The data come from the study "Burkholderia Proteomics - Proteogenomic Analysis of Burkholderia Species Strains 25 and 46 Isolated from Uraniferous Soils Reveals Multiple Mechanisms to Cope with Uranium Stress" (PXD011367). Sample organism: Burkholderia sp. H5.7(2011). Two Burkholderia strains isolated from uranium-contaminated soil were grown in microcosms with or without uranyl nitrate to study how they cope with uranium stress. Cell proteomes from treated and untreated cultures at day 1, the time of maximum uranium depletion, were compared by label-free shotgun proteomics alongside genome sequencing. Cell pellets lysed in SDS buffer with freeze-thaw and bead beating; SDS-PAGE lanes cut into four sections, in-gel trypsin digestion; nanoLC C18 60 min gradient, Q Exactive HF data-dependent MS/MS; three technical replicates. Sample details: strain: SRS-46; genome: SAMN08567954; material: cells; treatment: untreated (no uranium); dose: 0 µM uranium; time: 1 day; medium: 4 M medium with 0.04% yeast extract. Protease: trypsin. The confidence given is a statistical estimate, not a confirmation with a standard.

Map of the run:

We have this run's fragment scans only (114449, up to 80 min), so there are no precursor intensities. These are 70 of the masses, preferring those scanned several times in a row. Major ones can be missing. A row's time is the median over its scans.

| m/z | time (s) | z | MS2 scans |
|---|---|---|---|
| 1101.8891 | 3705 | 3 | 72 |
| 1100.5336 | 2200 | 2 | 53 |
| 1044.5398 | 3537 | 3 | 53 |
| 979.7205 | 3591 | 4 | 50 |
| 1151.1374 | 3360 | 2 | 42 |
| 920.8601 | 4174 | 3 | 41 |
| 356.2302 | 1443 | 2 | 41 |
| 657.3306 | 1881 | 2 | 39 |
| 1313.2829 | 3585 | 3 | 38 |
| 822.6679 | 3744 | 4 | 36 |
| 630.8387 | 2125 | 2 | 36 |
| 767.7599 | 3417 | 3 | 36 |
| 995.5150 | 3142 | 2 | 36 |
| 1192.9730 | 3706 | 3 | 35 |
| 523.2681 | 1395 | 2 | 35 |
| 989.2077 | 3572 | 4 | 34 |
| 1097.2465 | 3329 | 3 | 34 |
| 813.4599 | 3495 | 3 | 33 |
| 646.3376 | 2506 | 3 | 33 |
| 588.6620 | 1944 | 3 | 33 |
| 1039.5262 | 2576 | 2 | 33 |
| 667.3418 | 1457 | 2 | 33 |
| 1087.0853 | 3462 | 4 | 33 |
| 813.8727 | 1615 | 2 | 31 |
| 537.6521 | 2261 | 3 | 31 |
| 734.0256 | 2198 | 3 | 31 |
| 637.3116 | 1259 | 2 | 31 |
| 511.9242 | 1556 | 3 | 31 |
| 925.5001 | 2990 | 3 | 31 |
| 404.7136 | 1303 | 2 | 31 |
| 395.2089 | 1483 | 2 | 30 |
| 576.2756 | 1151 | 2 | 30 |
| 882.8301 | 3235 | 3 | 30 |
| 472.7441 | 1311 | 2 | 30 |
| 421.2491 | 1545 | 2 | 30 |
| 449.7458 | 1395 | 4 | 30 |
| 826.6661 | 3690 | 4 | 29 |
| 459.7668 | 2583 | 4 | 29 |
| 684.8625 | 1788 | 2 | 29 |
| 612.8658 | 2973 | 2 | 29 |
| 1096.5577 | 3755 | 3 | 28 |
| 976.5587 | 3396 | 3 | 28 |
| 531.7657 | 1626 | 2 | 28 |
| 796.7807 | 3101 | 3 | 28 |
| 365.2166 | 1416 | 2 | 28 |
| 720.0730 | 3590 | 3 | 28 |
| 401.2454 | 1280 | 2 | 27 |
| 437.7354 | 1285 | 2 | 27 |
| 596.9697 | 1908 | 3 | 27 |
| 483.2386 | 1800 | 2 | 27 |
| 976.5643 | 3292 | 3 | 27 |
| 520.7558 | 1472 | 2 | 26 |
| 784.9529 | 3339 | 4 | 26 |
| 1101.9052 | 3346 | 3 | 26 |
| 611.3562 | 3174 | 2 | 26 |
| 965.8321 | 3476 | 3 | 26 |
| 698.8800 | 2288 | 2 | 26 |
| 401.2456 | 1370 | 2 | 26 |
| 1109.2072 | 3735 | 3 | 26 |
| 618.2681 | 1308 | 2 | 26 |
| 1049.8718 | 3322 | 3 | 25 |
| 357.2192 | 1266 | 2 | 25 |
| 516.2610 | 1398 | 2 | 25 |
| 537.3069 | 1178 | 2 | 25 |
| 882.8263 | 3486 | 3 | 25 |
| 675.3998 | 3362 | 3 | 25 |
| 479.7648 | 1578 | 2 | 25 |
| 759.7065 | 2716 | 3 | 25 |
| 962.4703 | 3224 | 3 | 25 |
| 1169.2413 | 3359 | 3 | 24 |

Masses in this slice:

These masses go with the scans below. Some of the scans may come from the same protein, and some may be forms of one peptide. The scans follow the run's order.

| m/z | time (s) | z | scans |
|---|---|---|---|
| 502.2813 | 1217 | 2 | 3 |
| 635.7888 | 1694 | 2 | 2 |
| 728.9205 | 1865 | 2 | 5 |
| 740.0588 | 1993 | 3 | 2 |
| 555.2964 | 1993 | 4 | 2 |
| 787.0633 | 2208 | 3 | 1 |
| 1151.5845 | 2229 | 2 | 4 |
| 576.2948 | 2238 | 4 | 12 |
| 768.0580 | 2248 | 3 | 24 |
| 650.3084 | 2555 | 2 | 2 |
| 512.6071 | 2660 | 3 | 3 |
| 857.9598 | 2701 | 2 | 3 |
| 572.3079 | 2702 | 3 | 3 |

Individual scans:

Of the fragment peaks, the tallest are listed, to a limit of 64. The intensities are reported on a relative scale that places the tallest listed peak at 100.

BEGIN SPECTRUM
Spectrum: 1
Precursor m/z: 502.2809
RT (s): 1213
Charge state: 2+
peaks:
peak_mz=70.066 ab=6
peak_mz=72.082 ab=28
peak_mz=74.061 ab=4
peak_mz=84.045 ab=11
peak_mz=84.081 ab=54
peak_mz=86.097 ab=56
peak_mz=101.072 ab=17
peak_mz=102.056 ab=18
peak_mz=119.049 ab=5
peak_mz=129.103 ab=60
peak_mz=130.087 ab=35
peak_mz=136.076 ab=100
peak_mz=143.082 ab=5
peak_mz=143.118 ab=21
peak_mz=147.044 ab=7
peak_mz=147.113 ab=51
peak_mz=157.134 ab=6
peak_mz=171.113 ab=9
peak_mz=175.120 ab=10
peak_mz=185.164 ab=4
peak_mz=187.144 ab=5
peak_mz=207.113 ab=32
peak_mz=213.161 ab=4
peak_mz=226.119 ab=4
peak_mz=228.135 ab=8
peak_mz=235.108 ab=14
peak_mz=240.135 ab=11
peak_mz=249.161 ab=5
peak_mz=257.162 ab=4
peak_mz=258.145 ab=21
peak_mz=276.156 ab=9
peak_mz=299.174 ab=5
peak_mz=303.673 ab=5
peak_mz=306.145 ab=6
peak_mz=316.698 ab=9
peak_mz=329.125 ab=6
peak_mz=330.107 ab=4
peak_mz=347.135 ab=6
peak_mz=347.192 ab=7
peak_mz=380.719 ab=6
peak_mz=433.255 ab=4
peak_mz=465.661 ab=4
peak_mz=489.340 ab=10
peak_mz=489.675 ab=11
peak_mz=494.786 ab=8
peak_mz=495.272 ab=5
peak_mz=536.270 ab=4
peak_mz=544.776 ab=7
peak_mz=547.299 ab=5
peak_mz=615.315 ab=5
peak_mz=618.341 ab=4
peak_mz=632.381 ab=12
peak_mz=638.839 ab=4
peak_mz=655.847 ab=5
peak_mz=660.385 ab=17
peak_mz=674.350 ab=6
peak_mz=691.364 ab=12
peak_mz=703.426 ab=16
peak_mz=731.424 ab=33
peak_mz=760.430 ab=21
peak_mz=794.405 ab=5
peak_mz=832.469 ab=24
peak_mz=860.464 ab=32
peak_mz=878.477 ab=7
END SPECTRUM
Peptide matches: none found

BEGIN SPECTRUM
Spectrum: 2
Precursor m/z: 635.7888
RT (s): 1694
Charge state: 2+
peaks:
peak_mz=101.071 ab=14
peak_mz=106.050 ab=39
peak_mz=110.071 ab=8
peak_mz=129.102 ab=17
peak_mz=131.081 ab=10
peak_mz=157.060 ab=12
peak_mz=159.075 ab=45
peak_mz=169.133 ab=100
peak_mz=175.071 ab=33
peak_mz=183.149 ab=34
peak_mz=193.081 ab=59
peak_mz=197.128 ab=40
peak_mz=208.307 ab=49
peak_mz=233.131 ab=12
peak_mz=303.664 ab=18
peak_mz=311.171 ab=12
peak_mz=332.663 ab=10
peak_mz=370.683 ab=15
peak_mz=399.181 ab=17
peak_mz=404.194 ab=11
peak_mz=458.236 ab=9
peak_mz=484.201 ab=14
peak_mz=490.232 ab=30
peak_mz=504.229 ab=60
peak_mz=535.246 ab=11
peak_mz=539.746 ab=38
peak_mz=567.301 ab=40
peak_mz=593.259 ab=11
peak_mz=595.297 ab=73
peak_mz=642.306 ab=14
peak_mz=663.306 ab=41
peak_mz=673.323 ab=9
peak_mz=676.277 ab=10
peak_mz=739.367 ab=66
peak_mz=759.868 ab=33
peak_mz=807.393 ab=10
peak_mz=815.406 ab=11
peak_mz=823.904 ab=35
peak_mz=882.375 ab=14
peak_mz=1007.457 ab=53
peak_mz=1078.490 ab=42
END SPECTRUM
Peptide matches:
1. PVNFHPDAEASS (confidence 99%)
Peak annotations: a2 169.133 | b5 595.297 | b9++ 504.229 | y2 193.081 | b9 1007.457 | int AS 159.075 | b10 1078.490 | a5 567.301 | b2 197.128 | y1 106.050 | b10++ 539.746 | y2-H2O 175.071 | int PDAEA 484.201 | b3 311.171 | b7++ 404.194 | y7 676.277 | int AS-CO 131.081 | b4 458.236 | imm. H 110.071

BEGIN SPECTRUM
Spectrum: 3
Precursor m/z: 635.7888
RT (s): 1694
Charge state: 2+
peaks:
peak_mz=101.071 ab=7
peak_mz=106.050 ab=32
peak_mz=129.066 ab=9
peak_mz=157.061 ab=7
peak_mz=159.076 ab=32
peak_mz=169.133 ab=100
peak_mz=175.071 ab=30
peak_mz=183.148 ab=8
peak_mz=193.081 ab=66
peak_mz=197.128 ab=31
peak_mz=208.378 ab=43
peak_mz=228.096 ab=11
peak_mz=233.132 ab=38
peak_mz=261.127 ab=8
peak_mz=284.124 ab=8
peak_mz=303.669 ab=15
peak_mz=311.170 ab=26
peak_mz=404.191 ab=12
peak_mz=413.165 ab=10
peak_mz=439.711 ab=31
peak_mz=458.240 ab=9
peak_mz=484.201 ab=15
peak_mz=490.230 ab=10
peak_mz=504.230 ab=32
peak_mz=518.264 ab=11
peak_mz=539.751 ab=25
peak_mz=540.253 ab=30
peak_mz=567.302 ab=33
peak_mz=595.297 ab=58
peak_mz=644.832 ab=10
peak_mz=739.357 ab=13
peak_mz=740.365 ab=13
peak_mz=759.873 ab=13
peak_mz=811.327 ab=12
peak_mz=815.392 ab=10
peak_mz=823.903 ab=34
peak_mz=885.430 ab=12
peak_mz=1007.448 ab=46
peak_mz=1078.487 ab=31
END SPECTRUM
The same precursor as scan 2 and at about the same time. Shared peaks include that scan's b5, b7++, b9, b9++, b10, b10++, y1 and y2.
Peptide matches:
1. PVNFHPDAEASS (confidence 99%)
Peak annotations: a2 169.133 | y2 193.081 | b5 595.297 | b9 1007.448 | a5 567.302 | b9++ 504.230 | int AS 159.076 | y1 106.050 | b2 197.128 | b8++ 439.711 | b10 1078.487 | b10++ M+1 540.253 | y2-H2O 175.071 | b3 311.170 | b10++ 539.751 | int PDAEA 484.201 | b7++ 404.191 | int PDAE 413.165 | b4 458.240 | int PDA 284.124

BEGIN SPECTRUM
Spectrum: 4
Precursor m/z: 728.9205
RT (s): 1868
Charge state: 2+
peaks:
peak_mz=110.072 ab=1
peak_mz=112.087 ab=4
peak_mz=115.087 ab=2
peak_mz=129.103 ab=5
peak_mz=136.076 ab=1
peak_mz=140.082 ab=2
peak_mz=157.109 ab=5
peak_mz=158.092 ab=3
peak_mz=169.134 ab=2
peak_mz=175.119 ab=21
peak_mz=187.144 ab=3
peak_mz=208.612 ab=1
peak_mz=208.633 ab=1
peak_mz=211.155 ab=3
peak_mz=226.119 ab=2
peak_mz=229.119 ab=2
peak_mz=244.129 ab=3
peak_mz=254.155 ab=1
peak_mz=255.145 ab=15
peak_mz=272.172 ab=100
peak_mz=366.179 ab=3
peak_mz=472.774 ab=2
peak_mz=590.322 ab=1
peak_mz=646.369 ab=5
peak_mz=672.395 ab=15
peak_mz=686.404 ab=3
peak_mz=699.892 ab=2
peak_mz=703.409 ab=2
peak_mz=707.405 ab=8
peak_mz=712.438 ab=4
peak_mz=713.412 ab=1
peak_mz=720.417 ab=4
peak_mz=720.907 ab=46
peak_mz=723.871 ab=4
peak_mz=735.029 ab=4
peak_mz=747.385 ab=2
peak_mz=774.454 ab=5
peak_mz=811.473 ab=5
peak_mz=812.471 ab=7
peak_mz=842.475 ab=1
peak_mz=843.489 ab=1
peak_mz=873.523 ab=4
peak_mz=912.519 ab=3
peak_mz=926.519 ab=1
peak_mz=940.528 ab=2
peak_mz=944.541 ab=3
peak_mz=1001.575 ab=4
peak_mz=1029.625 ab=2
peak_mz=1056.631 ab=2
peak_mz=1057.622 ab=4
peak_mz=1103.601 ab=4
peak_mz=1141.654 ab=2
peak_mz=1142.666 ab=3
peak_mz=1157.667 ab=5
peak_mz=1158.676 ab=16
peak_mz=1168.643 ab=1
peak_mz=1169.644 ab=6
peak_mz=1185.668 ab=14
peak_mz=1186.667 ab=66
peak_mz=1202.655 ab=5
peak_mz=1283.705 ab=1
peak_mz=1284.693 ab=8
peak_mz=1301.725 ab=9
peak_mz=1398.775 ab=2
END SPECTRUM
Peptide matches:
1. RVVYQPVTIEPR (confidence 90%)
Peak annotations: y2 272.172 | y1 175.119 | y2-NH3 255.145 | b10 1185.668 | y1-H2O 157.109 | y7 811.473 | b5 646.369 | a10 1157.667 | imm. R-NH3 112.087 | y1-NH3 158.092 | b9 1056.631 | b10-NH3 1168.643 | y11-NH3 1283.705 | b8-NH3 926.519 | imm. Y 136.076

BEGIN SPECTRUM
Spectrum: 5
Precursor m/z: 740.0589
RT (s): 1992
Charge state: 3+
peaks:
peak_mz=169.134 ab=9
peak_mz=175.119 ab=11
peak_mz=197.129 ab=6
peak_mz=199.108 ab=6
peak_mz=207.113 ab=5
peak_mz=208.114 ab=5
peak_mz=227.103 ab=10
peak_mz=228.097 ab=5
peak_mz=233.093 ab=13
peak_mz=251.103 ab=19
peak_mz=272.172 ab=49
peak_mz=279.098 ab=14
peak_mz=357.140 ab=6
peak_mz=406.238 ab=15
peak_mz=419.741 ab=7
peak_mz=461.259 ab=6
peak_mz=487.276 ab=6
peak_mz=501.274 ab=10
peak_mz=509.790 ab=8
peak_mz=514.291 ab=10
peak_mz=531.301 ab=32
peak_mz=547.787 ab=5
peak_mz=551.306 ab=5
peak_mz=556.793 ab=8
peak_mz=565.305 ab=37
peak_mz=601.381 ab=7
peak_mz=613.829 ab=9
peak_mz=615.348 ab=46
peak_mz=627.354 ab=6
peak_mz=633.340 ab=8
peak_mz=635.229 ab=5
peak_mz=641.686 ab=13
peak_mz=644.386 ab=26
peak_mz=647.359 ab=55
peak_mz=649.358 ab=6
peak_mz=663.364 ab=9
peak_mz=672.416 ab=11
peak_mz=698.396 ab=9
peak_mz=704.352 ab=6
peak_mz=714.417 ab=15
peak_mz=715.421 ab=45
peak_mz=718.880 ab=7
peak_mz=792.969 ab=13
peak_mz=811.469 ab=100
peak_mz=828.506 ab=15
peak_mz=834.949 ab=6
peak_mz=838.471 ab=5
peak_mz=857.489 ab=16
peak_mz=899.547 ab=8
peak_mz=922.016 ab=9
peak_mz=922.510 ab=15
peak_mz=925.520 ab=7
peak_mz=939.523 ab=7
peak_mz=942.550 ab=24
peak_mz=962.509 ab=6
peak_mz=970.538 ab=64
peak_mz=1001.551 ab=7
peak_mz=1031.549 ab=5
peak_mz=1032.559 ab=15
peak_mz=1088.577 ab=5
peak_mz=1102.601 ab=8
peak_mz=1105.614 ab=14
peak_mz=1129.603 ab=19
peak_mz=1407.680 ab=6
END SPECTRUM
Compared with scan 4, this peptide measures about 761.33 Da heavier. Shared peaks include that scan's y1, y2 and y7. Moved by the same mass: scan 4's b5 to 1407.680 (b11 here).
Peptide matches:
1. YDPEEKRVVYQPVTIEPR (confidence 99%)
Peak annotations: y7 811.469 | y16++ 970.538 | y16+++ 647.359 | y2 272.172 | y5 615.348 | a2 251.103 | y14++ 857.489 | y6 714.417 | y8-NH3 922.510 | y7++ 406.238 | b2 279.098 | y13++ 792.969 | y1 175.119 | int PE 227.103 | y15++ 922.016 | int PV-CO 169.134 | y9 1102.601 | y8 939.523 | b11++ 704.352 | int PE-CO 199.108 | b11 1407.680 | y8-H2O++ 461.259 | int PV 197.129

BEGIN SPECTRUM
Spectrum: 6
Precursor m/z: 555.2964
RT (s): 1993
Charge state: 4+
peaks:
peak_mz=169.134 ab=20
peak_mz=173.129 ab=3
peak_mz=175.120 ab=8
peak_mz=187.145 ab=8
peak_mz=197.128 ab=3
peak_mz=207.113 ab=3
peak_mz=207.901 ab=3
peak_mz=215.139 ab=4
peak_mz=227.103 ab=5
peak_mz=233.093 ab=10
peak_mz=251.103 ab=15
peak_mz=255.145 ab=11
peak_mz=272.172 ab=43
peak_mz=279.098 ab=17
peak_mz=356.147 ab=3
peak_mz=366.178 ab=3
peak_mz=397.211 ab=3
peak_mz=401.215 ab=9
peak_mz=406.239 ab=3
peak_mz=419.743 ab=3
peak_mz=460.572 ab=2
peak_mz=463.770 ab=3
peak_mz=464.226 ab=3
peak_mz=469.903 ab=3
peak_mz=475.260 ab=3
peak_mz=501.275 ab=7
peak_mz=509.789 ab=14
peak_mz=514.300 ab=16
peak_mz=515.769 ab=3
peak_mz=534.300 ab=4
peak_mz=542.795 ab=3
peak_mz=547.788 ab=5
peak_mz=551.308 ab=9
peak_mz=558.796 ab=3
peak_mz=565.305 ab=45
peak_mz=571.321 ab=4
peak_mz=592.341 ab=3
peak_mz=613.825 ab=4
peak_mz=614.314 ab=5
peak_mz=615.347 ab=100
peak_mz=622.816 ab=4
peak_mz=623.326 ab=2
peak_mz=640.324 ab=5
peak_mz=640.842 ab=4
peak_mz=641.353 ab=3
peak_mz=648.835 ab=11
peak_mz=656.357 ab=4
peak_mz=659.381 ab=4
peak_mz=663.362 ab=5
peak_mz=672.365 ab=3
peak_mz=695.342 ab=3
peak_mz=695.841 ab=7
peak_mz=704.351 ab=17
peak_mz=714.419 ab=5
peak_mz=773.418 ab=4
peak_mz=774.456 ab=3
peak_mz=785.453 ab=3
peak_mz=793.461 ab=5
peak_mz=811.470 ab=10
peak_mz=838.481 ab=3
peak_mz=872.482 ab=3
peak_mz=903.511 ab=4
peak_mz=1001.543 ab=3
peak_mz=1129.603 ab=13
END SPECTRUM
The same neutral mass as scan 5, in a different charge state and at about the same time. Recurring here: scan 5's b2, b11++, y1, y2, y5, y6, y7 and y7++.
Peptide matches:
1. YDPEEKRVVYQPVTIEPR (confidence 99%)
Peak annotations: y5 615.347 | y2 272.172 | int PV-CO 169.134 | b2 279.098 | b11++ 704.351 | y4 514.300 | a2 251.103 | y2-NH3 255.145 | y7 811.470 | y3 401.215 | int TI-CO 187.145 | y1 175.120 | b11-NH3++ 695.841 | b10++ 640.324 | y6 714.419 | int PE 227.103 | y7-H2O 793.461 | int TI 215.139 | y7++ 406.239 | b9++ 558.796 | int PV 197.128 | b11+++ 469.903 | int PEE 356.147 | y9-H2O++ 542.795 | b11-H2O++ 695.342

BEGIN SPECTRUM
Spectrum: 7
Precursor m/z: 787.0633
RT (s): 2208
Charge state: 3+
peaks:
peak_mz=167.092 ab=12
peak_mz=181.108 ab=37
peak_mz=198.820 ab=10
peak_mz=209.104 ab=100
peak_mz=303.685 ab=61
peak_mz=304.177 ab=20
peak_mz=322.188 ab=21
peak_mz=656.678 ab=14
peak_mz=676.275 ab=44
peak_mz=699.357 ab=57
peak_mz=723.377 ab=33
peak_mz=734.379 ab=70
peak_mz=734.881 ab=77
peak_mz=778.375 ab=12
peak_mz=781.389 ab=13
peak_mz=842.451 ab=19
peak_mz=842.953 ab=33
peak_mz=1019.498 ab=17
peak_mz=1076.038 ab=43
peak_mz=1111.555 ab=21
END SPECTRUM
Peptide matches:
1. HAISTVVPARPVNFH[Carbamidomethyl]PDAEASS (confidence 30%)
Peak annotations: b2 209.104 | y7 676.275 | y20++ 1076.038 | a2 181.108 | b15++ M+1 842.953 | b3 322.188 | y21++ 1111.555 | b3-H2O 304.177 | b15++ 842.451 | y19++ 1019.498 | precursor-NH3+++ 781.389

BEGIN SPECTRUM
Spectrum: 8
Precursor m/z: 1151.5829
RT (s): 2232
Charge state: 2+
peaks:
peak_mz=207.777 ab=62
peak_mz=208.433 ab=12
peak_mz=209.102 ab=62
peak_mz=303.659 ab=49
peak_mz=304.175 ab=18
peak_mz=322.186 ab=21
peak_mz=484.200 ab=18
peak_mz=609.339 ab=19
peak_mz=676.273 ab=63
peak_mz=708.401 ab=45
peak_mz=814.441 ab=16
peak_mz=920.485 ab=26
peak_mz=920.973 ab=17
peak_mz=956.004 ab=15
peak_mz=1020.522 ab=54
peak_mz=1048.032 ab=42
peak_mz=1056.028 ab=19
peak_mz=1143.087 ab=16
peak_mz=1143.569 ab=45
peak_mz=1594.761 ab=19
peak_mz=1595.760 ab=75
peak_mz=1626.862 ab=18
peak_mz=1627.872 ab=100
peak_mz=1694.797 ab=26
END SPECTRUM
Peptide matches:
1. HAISTVVPARPVNFHPDAEASS (confidence 60%)
Peak annotations: y7 676.273 | b2 209.102 | b7 708.401 | b3 322.186 | b6 609.339 | y15 1594.761 | b3-H2O 304.175 | b15 1626.862 | int PDAEA 484.200

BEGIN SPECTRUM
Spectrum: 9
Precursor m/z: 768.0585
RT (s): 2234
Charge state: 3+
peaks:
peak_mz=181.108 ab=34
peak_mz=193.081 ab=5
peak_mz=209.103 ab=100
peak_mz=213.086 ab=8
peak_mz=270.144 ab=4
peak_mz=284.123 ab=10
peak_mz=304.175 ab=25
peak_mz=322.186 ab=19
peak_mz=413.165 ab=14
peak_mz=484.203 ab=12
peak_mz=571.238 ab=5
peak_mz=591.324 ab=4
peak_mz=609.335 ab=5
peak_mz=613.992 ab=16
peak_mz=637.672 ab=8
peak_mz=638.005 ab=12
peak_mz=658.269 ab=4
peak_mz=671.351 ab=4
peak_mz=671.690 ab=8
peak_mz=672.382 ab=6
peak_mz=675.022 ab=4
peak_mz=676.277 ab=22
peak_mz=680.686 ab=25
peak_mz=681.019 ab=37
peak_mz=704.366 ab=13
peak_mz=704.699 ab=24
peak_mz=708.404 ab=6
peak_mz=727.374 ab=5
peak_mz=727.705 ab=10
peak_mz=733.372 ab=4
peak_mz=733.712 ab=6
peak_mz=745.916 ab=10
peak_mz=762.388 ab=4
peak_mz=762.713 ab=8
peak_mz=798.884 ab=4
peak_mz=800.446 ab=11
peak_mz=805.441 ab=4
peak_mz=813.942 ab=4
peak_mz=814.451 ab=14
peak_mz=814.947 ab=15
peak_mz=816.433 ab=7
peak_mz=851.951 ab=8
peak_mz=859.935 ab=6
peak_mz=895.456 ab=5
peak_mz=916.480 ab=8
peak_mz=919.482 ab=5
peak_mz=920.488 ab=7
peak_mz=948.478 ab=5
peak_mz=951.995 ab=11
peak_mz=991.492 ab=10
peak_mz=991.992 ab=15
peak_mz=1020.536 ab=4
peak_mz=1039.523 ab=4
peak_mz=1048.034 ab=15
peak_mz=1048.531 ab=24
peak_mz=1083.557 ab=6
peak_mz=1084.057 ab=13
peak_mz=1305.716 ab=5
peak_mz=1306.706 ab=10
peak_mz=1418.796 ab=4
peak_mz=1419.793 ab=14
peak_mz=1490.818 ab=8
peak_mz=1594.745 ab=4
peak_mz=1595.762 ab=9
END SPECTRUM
Peptide matches:
1. HAISTVVPARPVNFHPDAEASS (confidence 90%)
Peak annotations: b2 209.103 | a2 181.108 | b3-H2O 304.175 | y7 676.277 | b3 322.186 | int PDAE 413.165 | int PDAEA 484.203 | int PDA 284.123 | b7 708.404 | y2 193.081 | b6 609.335 | int PDAEAS 571.238 | precursor-NH3+++ 762.388 | b15++ 813.942 | b6-H2O 591.324 | b15-NH3++ 805.441 | y15 1594.745 | y7-H2O 658.269

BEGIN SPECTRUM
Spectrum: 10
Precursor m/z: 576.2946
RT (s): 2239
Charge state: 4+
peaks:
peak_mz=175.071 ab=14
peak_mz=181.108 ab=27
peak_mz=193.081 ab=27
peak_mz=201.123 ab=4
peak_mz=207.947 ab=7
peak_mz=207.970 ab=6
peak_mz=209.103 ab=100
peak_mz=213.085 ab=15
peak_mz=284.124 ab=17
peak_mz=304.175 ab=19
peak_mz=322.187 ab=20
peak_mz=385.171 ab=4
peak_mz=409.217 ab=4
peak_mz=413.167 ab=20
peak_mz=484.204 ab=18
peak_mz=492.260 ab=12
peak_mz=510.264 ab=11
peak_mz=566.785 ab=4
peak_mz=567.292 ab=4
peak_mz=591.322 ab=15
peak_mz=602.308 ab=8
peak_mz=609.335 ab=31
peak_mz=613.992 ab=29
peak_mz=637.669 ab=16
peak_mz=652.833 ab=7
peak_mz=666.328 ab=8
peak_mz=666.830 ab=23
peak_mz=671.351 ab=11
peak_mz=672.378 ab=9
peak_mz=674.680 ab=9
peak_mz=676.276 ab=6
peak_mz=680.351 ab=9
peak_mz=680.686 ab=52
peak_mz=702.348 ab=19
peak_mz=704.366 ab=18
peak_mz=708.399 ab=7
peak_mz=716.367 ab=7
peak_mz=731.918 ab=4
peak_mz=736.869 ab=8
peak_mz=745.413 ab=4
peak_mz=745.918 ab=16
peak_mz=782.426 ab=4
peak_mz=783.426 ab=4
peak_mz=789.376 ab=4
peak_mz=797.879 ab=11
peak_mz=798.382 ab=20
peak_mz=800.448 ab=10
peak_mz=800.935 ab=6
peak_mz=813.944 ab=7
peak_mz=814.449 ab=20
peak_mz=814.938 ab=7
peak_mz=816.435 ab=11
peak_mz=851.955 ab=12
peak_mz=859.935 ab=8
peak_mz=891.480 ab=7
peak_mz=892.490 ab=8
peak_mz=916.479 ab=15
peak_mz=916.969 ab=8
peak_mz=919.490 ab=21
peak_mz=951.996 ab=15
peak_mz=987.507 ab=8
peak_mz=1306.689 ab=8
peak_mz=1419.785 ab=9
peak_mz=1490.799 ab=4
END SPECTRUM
Same neutral mass as scan 9, at another charge and at about the same time. Recurring here: that scan's b2, b3, b6, b7, b15++, y2 and y7.
Peptide matches:
1. HAISTVVPARPVNFHPDAEASS (confidence 90%)
Peak annotations: b2 209.103 | b6 609.335 | y2 193.081 | a2 181.108 | b3 322.187 | int PDAE 413.167 | b3-H2O 304.175 | int PDAEA 484.204 | int PDA 284.124 | b6-H2O 591.322 | y2-H2O 175.071 | b5-H2O 492.260 | y15++ 797.879 | b5 510.264 | b19+++ 680.351 | b7 708.399 | b15++ 813.944 | y7 676.276 | b4 409.217 | b14++ 745.413

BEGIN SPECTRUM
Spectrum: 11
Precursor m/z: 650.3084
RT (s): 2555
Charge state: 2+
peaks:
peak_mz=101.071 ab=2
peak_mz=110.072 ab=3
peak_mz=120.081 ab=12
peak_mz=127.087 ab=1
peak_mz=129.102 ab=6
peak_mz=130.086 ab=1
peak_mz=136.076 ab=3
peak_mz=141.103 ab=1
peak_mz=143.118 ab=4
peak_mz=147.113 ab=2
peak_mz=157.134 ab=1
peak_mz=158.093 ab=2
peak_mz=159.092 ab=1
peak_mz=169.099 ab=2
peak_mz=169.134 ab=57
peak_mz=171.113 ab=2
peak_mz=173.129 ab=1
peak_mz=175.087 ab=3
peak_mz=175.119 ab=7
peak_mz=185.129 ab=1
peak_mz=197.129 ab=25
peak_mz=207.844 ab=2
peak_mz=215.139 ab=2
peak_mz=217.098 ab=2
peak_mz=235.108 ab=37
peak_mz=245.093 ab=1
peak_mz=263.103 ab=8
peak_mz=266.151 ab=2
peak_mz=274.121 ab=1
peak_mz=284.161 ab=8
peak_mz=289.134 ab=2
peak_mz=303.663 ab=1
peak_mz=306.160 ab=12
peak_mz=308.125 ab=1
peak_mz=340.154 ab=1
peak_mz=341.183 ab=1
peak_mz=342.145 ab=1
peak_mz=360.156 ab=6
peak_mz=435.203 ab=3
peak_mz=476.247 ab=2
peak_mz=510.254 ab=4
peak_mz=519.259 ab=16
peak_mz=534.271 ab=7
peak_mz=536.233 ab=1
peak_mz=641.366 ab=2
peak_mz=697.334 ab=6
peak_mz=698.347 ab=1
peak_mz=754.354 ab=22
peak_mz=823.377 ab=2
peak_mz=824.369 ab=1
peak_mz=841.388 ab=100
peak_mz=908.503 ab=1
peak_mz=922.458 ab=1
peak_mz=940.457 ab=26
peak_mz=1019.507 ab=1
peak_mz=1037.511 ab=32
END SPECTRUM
Peptide matches:
1. DFPVSGYVEMR (confidence 99%)
Peak annotations: y7 841.388 | int PV-CO 169.134 | a2 235.108 | y9 1037.511 | y8 940.457 | int PV 197.129 | y6 754.354 | y9++ 519.259 | y2 306.160 | imm. F 120.081 | b2 263.103 | int PVS 284.161 | y1 175.119 | y4 534.271 | b3 360.156 | y5 697.334 | y9-H2O++ 510.254 | y3 435.203 | imm. Y 136.076 | y7-H2O 823.377 | y1-NH3 158.093 | y2-NH3 289.134 | int PVS-H2O 266.151 | y7-NH3 824.369 | int SGY 308.125 | y9-H2O 1019.507 | b3-H2O 342.145 | int PVSG 341.183 | b2-H2O 245.093

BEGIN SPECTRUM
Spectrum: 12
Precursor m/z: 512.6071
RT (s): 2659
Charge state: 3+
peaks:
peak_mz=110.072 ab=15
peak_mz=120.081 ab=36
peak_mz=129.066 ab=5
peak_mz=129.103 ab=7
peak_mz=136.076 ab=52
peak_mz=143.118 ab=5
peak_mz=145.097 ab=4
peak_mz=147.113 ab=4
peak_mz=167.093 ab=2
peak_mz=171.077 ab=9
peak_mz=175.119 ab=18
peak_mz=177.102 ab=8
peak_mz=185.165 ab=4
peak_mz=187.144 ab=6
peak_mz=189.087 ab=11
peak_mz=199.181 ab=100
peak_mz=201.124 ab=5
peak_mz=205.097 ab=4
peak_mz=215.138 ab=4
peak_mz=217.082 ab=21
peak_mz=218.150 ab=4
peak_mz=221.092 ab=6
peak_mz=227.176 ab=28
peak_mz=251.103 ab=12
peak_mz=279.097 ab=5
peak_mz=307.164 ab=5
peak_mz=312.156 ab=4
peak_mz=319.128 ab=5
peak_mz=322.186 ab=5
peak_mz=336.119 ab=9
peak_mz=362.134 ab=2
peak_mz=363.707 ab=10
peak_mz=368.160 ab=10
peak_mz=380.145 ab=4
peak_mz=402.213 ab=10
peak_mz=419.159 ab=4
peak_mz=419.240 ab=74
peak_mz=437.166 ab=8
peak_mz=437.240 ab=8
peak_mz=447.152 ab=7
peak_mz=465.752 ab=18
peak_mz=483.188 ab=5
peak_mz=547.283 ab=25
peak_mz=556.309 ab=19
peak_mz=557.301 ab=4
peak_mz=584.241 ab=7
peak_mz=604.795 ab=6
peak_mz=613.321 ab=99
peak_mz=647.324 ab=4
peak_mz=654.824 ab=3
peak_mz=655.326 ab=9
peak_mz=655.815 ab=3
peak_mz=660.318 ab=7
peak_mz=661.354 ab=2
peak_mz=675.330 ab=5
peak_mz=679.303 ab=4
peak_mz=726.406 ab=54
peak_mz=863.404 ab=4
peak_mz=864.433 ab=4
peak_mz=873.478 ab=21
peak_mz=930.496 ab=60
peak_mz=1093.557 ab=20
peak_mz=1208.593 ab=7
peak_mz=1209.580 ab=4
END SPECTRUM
Peptide matches:
1. ILTDYGFIGHPFR (confidence 99%)
Peak annotations: a2 199.181 | y5 613.321 | y3 419.240 | y8 930.496 | y6 726.406 | imm. Y 136.076 | imm. F 120.081 | b2 227.176 | y9++ 547.283 | int TD 217.082 | y7 873.478 | y9 1093.557 | y1 175.119 | y8++ 465.752 | imm. H 110.072 | int DY-CO 251.103 | int TD-CO 189.087 | int YGF 368.160 | y3-NH3 402.213 | y6++ 363.707 | int DYG 336.119 | y11++ 655.326 | int TDYG 437.166 | y7++ 437.240 | int GF-CO 177.102 | y10 1208.593 | int YG 221.092 | int LT-CO 187.144 | y10++ 604.795 | y2 322.186 | int DY 279.097 | y5++ 307.164 | int DYGF 483.188 | int GF 205.097 | int TDY 380.145 | int LT 215.138 | int TDY-H2O 362.134

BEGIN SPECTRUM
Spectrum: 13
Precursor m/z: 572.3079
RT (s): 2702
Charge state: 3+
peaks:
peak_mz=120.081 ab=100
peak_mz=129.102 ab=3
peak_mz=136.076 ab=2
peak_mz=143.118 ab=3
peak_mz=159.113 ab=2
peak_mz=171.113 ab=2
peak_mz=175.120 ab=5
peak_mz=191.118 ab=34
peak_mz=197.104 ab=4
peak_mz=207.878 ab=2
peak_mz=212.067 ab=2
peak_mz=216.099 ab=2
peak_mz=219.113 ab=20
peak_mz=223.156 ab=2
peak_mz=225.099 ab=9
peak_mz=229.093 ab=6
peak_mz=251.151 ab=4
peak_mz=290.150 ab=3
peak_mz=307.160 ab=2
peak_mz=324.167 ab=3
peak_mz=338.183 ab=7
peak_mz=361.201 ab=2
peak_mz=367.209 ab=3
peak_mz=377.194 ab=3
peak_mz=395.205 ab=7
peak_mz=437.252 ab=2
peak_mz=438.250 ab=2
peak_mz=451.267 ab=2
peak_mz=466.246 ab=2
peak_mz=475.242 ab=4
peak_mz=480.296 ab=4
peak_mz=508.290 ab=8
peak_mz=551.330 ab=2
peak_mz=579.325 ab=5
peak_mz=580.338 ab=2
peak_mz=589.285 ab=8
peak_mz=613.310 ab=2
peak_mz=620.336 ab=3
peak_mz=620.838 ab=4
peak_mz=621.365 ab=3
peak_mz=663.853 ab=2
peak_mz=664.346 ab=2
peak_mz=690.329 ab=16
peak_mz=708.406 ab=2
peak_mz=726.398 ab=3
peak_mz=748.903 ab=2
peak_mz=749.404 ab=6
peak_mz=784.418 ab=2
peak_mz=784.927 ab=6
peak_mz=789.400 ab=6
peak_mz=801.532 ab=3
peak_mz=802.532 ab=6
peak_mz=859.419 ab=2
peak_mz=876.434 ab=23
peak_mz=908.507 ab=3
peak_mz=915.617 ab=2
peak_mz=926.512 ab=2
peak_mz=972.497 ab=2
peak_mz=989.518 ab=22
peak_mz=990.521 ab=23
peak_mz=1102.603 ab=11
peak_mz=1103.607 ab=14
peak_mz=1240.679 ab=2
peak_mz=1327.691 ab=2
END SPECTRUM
Peptide matches:
1. FAAVSHLLSVTNNWR (confidence 99%)
Peak annotations: imm. F 120.081 | a2 191.118 | y8 M+1 990.521 | y7 876.434 | y8 989.518 | b2 219.113 | y5 690.329 | y9 M+1 1103.607 | y9 1102.603 | int SH 225.099 | y4 589.285 | int SHL 338.183 | y6++ 395.205 | y6 789.400 | int NN 229.093 | y1 175.120 | int HL 251.151 | b12++ 620.838 | y3 475.242 | int SH-CO 197.104 | int VSH 324.167 | y10++ 620.336 | b3 290.150 | int AV-CO 143.118 | b7 726.398 | b9-H2O 908.507 | b6 613.310 | y8-NH3 972.497 | y2 361.201 | int HL-CO 223.156 | int TN 216.099 | b6++ 307.160 | int SHLL 451.267 | y13++ 748.903 | y11++ 663.853 | int VSHL 437.252 | b12 1240.679 | int AV 171.113 | b9 926.512 | y14++ 784.418

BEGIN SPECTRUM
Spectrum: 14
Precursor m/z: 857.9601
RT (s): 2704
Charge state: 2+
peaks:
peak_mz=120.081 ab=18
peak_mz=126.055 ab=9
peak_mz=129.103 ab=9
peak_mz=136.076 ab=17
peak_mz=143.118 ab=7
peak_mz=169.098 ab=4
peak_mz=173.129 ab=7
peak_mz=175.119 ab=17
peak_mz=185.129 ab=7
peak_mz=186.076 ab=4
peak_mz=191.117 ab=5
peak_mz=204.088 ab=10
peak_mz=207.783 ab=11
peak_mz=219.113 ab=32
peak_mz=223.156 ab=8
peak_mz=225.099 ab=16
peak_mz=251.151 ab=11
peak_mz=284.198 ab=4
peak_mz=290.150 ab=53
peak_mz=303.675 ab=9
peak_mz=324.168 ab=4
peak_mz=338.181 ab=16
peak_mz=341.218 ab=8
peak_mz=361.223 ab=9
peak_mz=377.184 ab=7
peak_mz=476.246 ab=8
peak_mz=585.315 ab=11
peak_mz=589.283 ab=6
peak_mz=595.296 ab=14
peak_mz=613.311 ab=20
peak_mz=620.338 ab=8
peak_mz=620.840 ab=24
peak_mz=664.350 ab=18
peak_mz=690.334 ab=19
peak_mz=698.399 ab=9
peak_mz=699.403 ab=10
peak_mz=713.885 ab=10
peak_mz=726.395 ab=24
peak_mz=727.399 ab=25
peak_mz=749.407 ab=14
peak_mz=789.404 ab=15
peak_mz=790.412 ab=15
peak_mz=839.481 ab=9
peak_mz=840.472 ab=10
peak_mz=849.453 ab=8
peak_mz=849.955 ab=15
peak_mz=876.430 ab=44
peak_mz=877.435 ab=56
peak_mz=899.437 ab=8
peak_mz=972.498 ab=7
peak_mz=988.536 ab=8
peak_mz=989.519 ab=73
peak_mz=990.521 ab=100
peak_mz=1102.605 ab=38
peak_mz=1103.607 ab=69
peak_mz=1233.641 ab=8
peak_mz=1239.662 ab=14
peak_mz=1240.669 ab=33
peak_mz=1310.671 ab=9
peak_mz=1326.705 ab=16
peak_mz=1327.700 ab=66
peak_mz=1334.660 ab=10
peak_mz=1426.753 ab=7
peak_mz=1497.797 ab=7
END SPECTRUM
Same neutral mass as scan 13, at another charge and at about the same time. The peaks in common include that scan's y1, y4, y5, y6, y7, y8, y9 and y10++.
Peptide matches:
1. FAAVSHLLSVTNNWR (confidence 99%)
Peak annotations: y8 989.519 | b3 290.150 | y7 876.430 | y9 1102.605 | b12 1240.669 | b2 219.113 | b7 726.395 | b12++ 620.840 | b6 613.311 | y5 690.334 | imm. F 120.081 | y1 175.119 | int SHL 338.181 | int SH 225.099 | y11 1326.705 | y6 M+1 790.412 | precursor-NH3++ M+1 849.955 | y6 789.404 | y10 1239.662 | b6-H2O 595.296 | int HL 251.151 | a6 585.315 | a7 698.399 | b8 839.481 | y10++ 620.338 | precursor-NH3++ 849.453 | b5 476.246 | int HL-CO 223.156 | y8-NH3 972.498 | y4 589.283 | a2 191.117 | int VSH 324.168

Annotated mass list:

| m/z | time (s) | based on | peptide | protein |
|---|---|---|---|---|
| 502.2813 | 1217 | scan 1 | unknown | - |
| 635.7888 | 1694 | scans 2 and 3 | PVNFHPDAEASS | hfq |
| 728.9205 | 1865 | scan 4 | RVVYQPVTIEPR | nuoC |
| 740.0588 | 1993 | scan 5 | YDPEEKRVVYQPVTIEPR | nuoC |
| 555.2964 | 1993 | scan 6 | YDPEEKRVVYQPVTIEPR | nuoC |
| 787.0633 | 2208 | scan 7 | HAISTVVPARPVNFH[Carbamidomethyl]PDAEASS (only a guess) | hfq, if the peptide is right |
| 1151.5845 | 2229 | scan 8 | HAISTVVPARPVNFHPDAEASS (uncertain) | hfq, if the peptide is right |
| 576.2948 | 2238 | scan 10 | HAISTVVPARPVNFHPDAEASS | hfq |
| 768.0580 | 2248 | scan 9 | HAISTVVPARPVNFHPDAEASS | hfq |
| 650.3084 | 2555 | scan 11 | DFPVSGYVEMR | nuoC |
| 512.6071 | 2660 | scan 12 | ILTDYGFIGHPFR | nuoC |
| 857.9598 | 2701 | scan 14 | FAAVSHLLSVTNNWR | nuoC |
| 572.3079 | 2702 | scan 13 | FAAVSHLLSVTNNWR | nuoC |

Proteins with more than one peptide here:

- Scans 2, 3, 9 and 10: 2 peptides of RNA-binding protein Hfq (hfq, C9VZZ5, Burkholderia cepacia). These scans cover residues 58-79 of its 79 residues. Scans 7 and 8 may belong here too.
- Scans 4, 5, 6, 11, 12, 13 and 14: 5 peptides of NADH-quinone oxidoreductase subunit C (nuoC, A0A2S8ITZ5, Burkholderia cepacia). These scans cover residues 78-92, 141-153 and 155-183 of its 200 residues.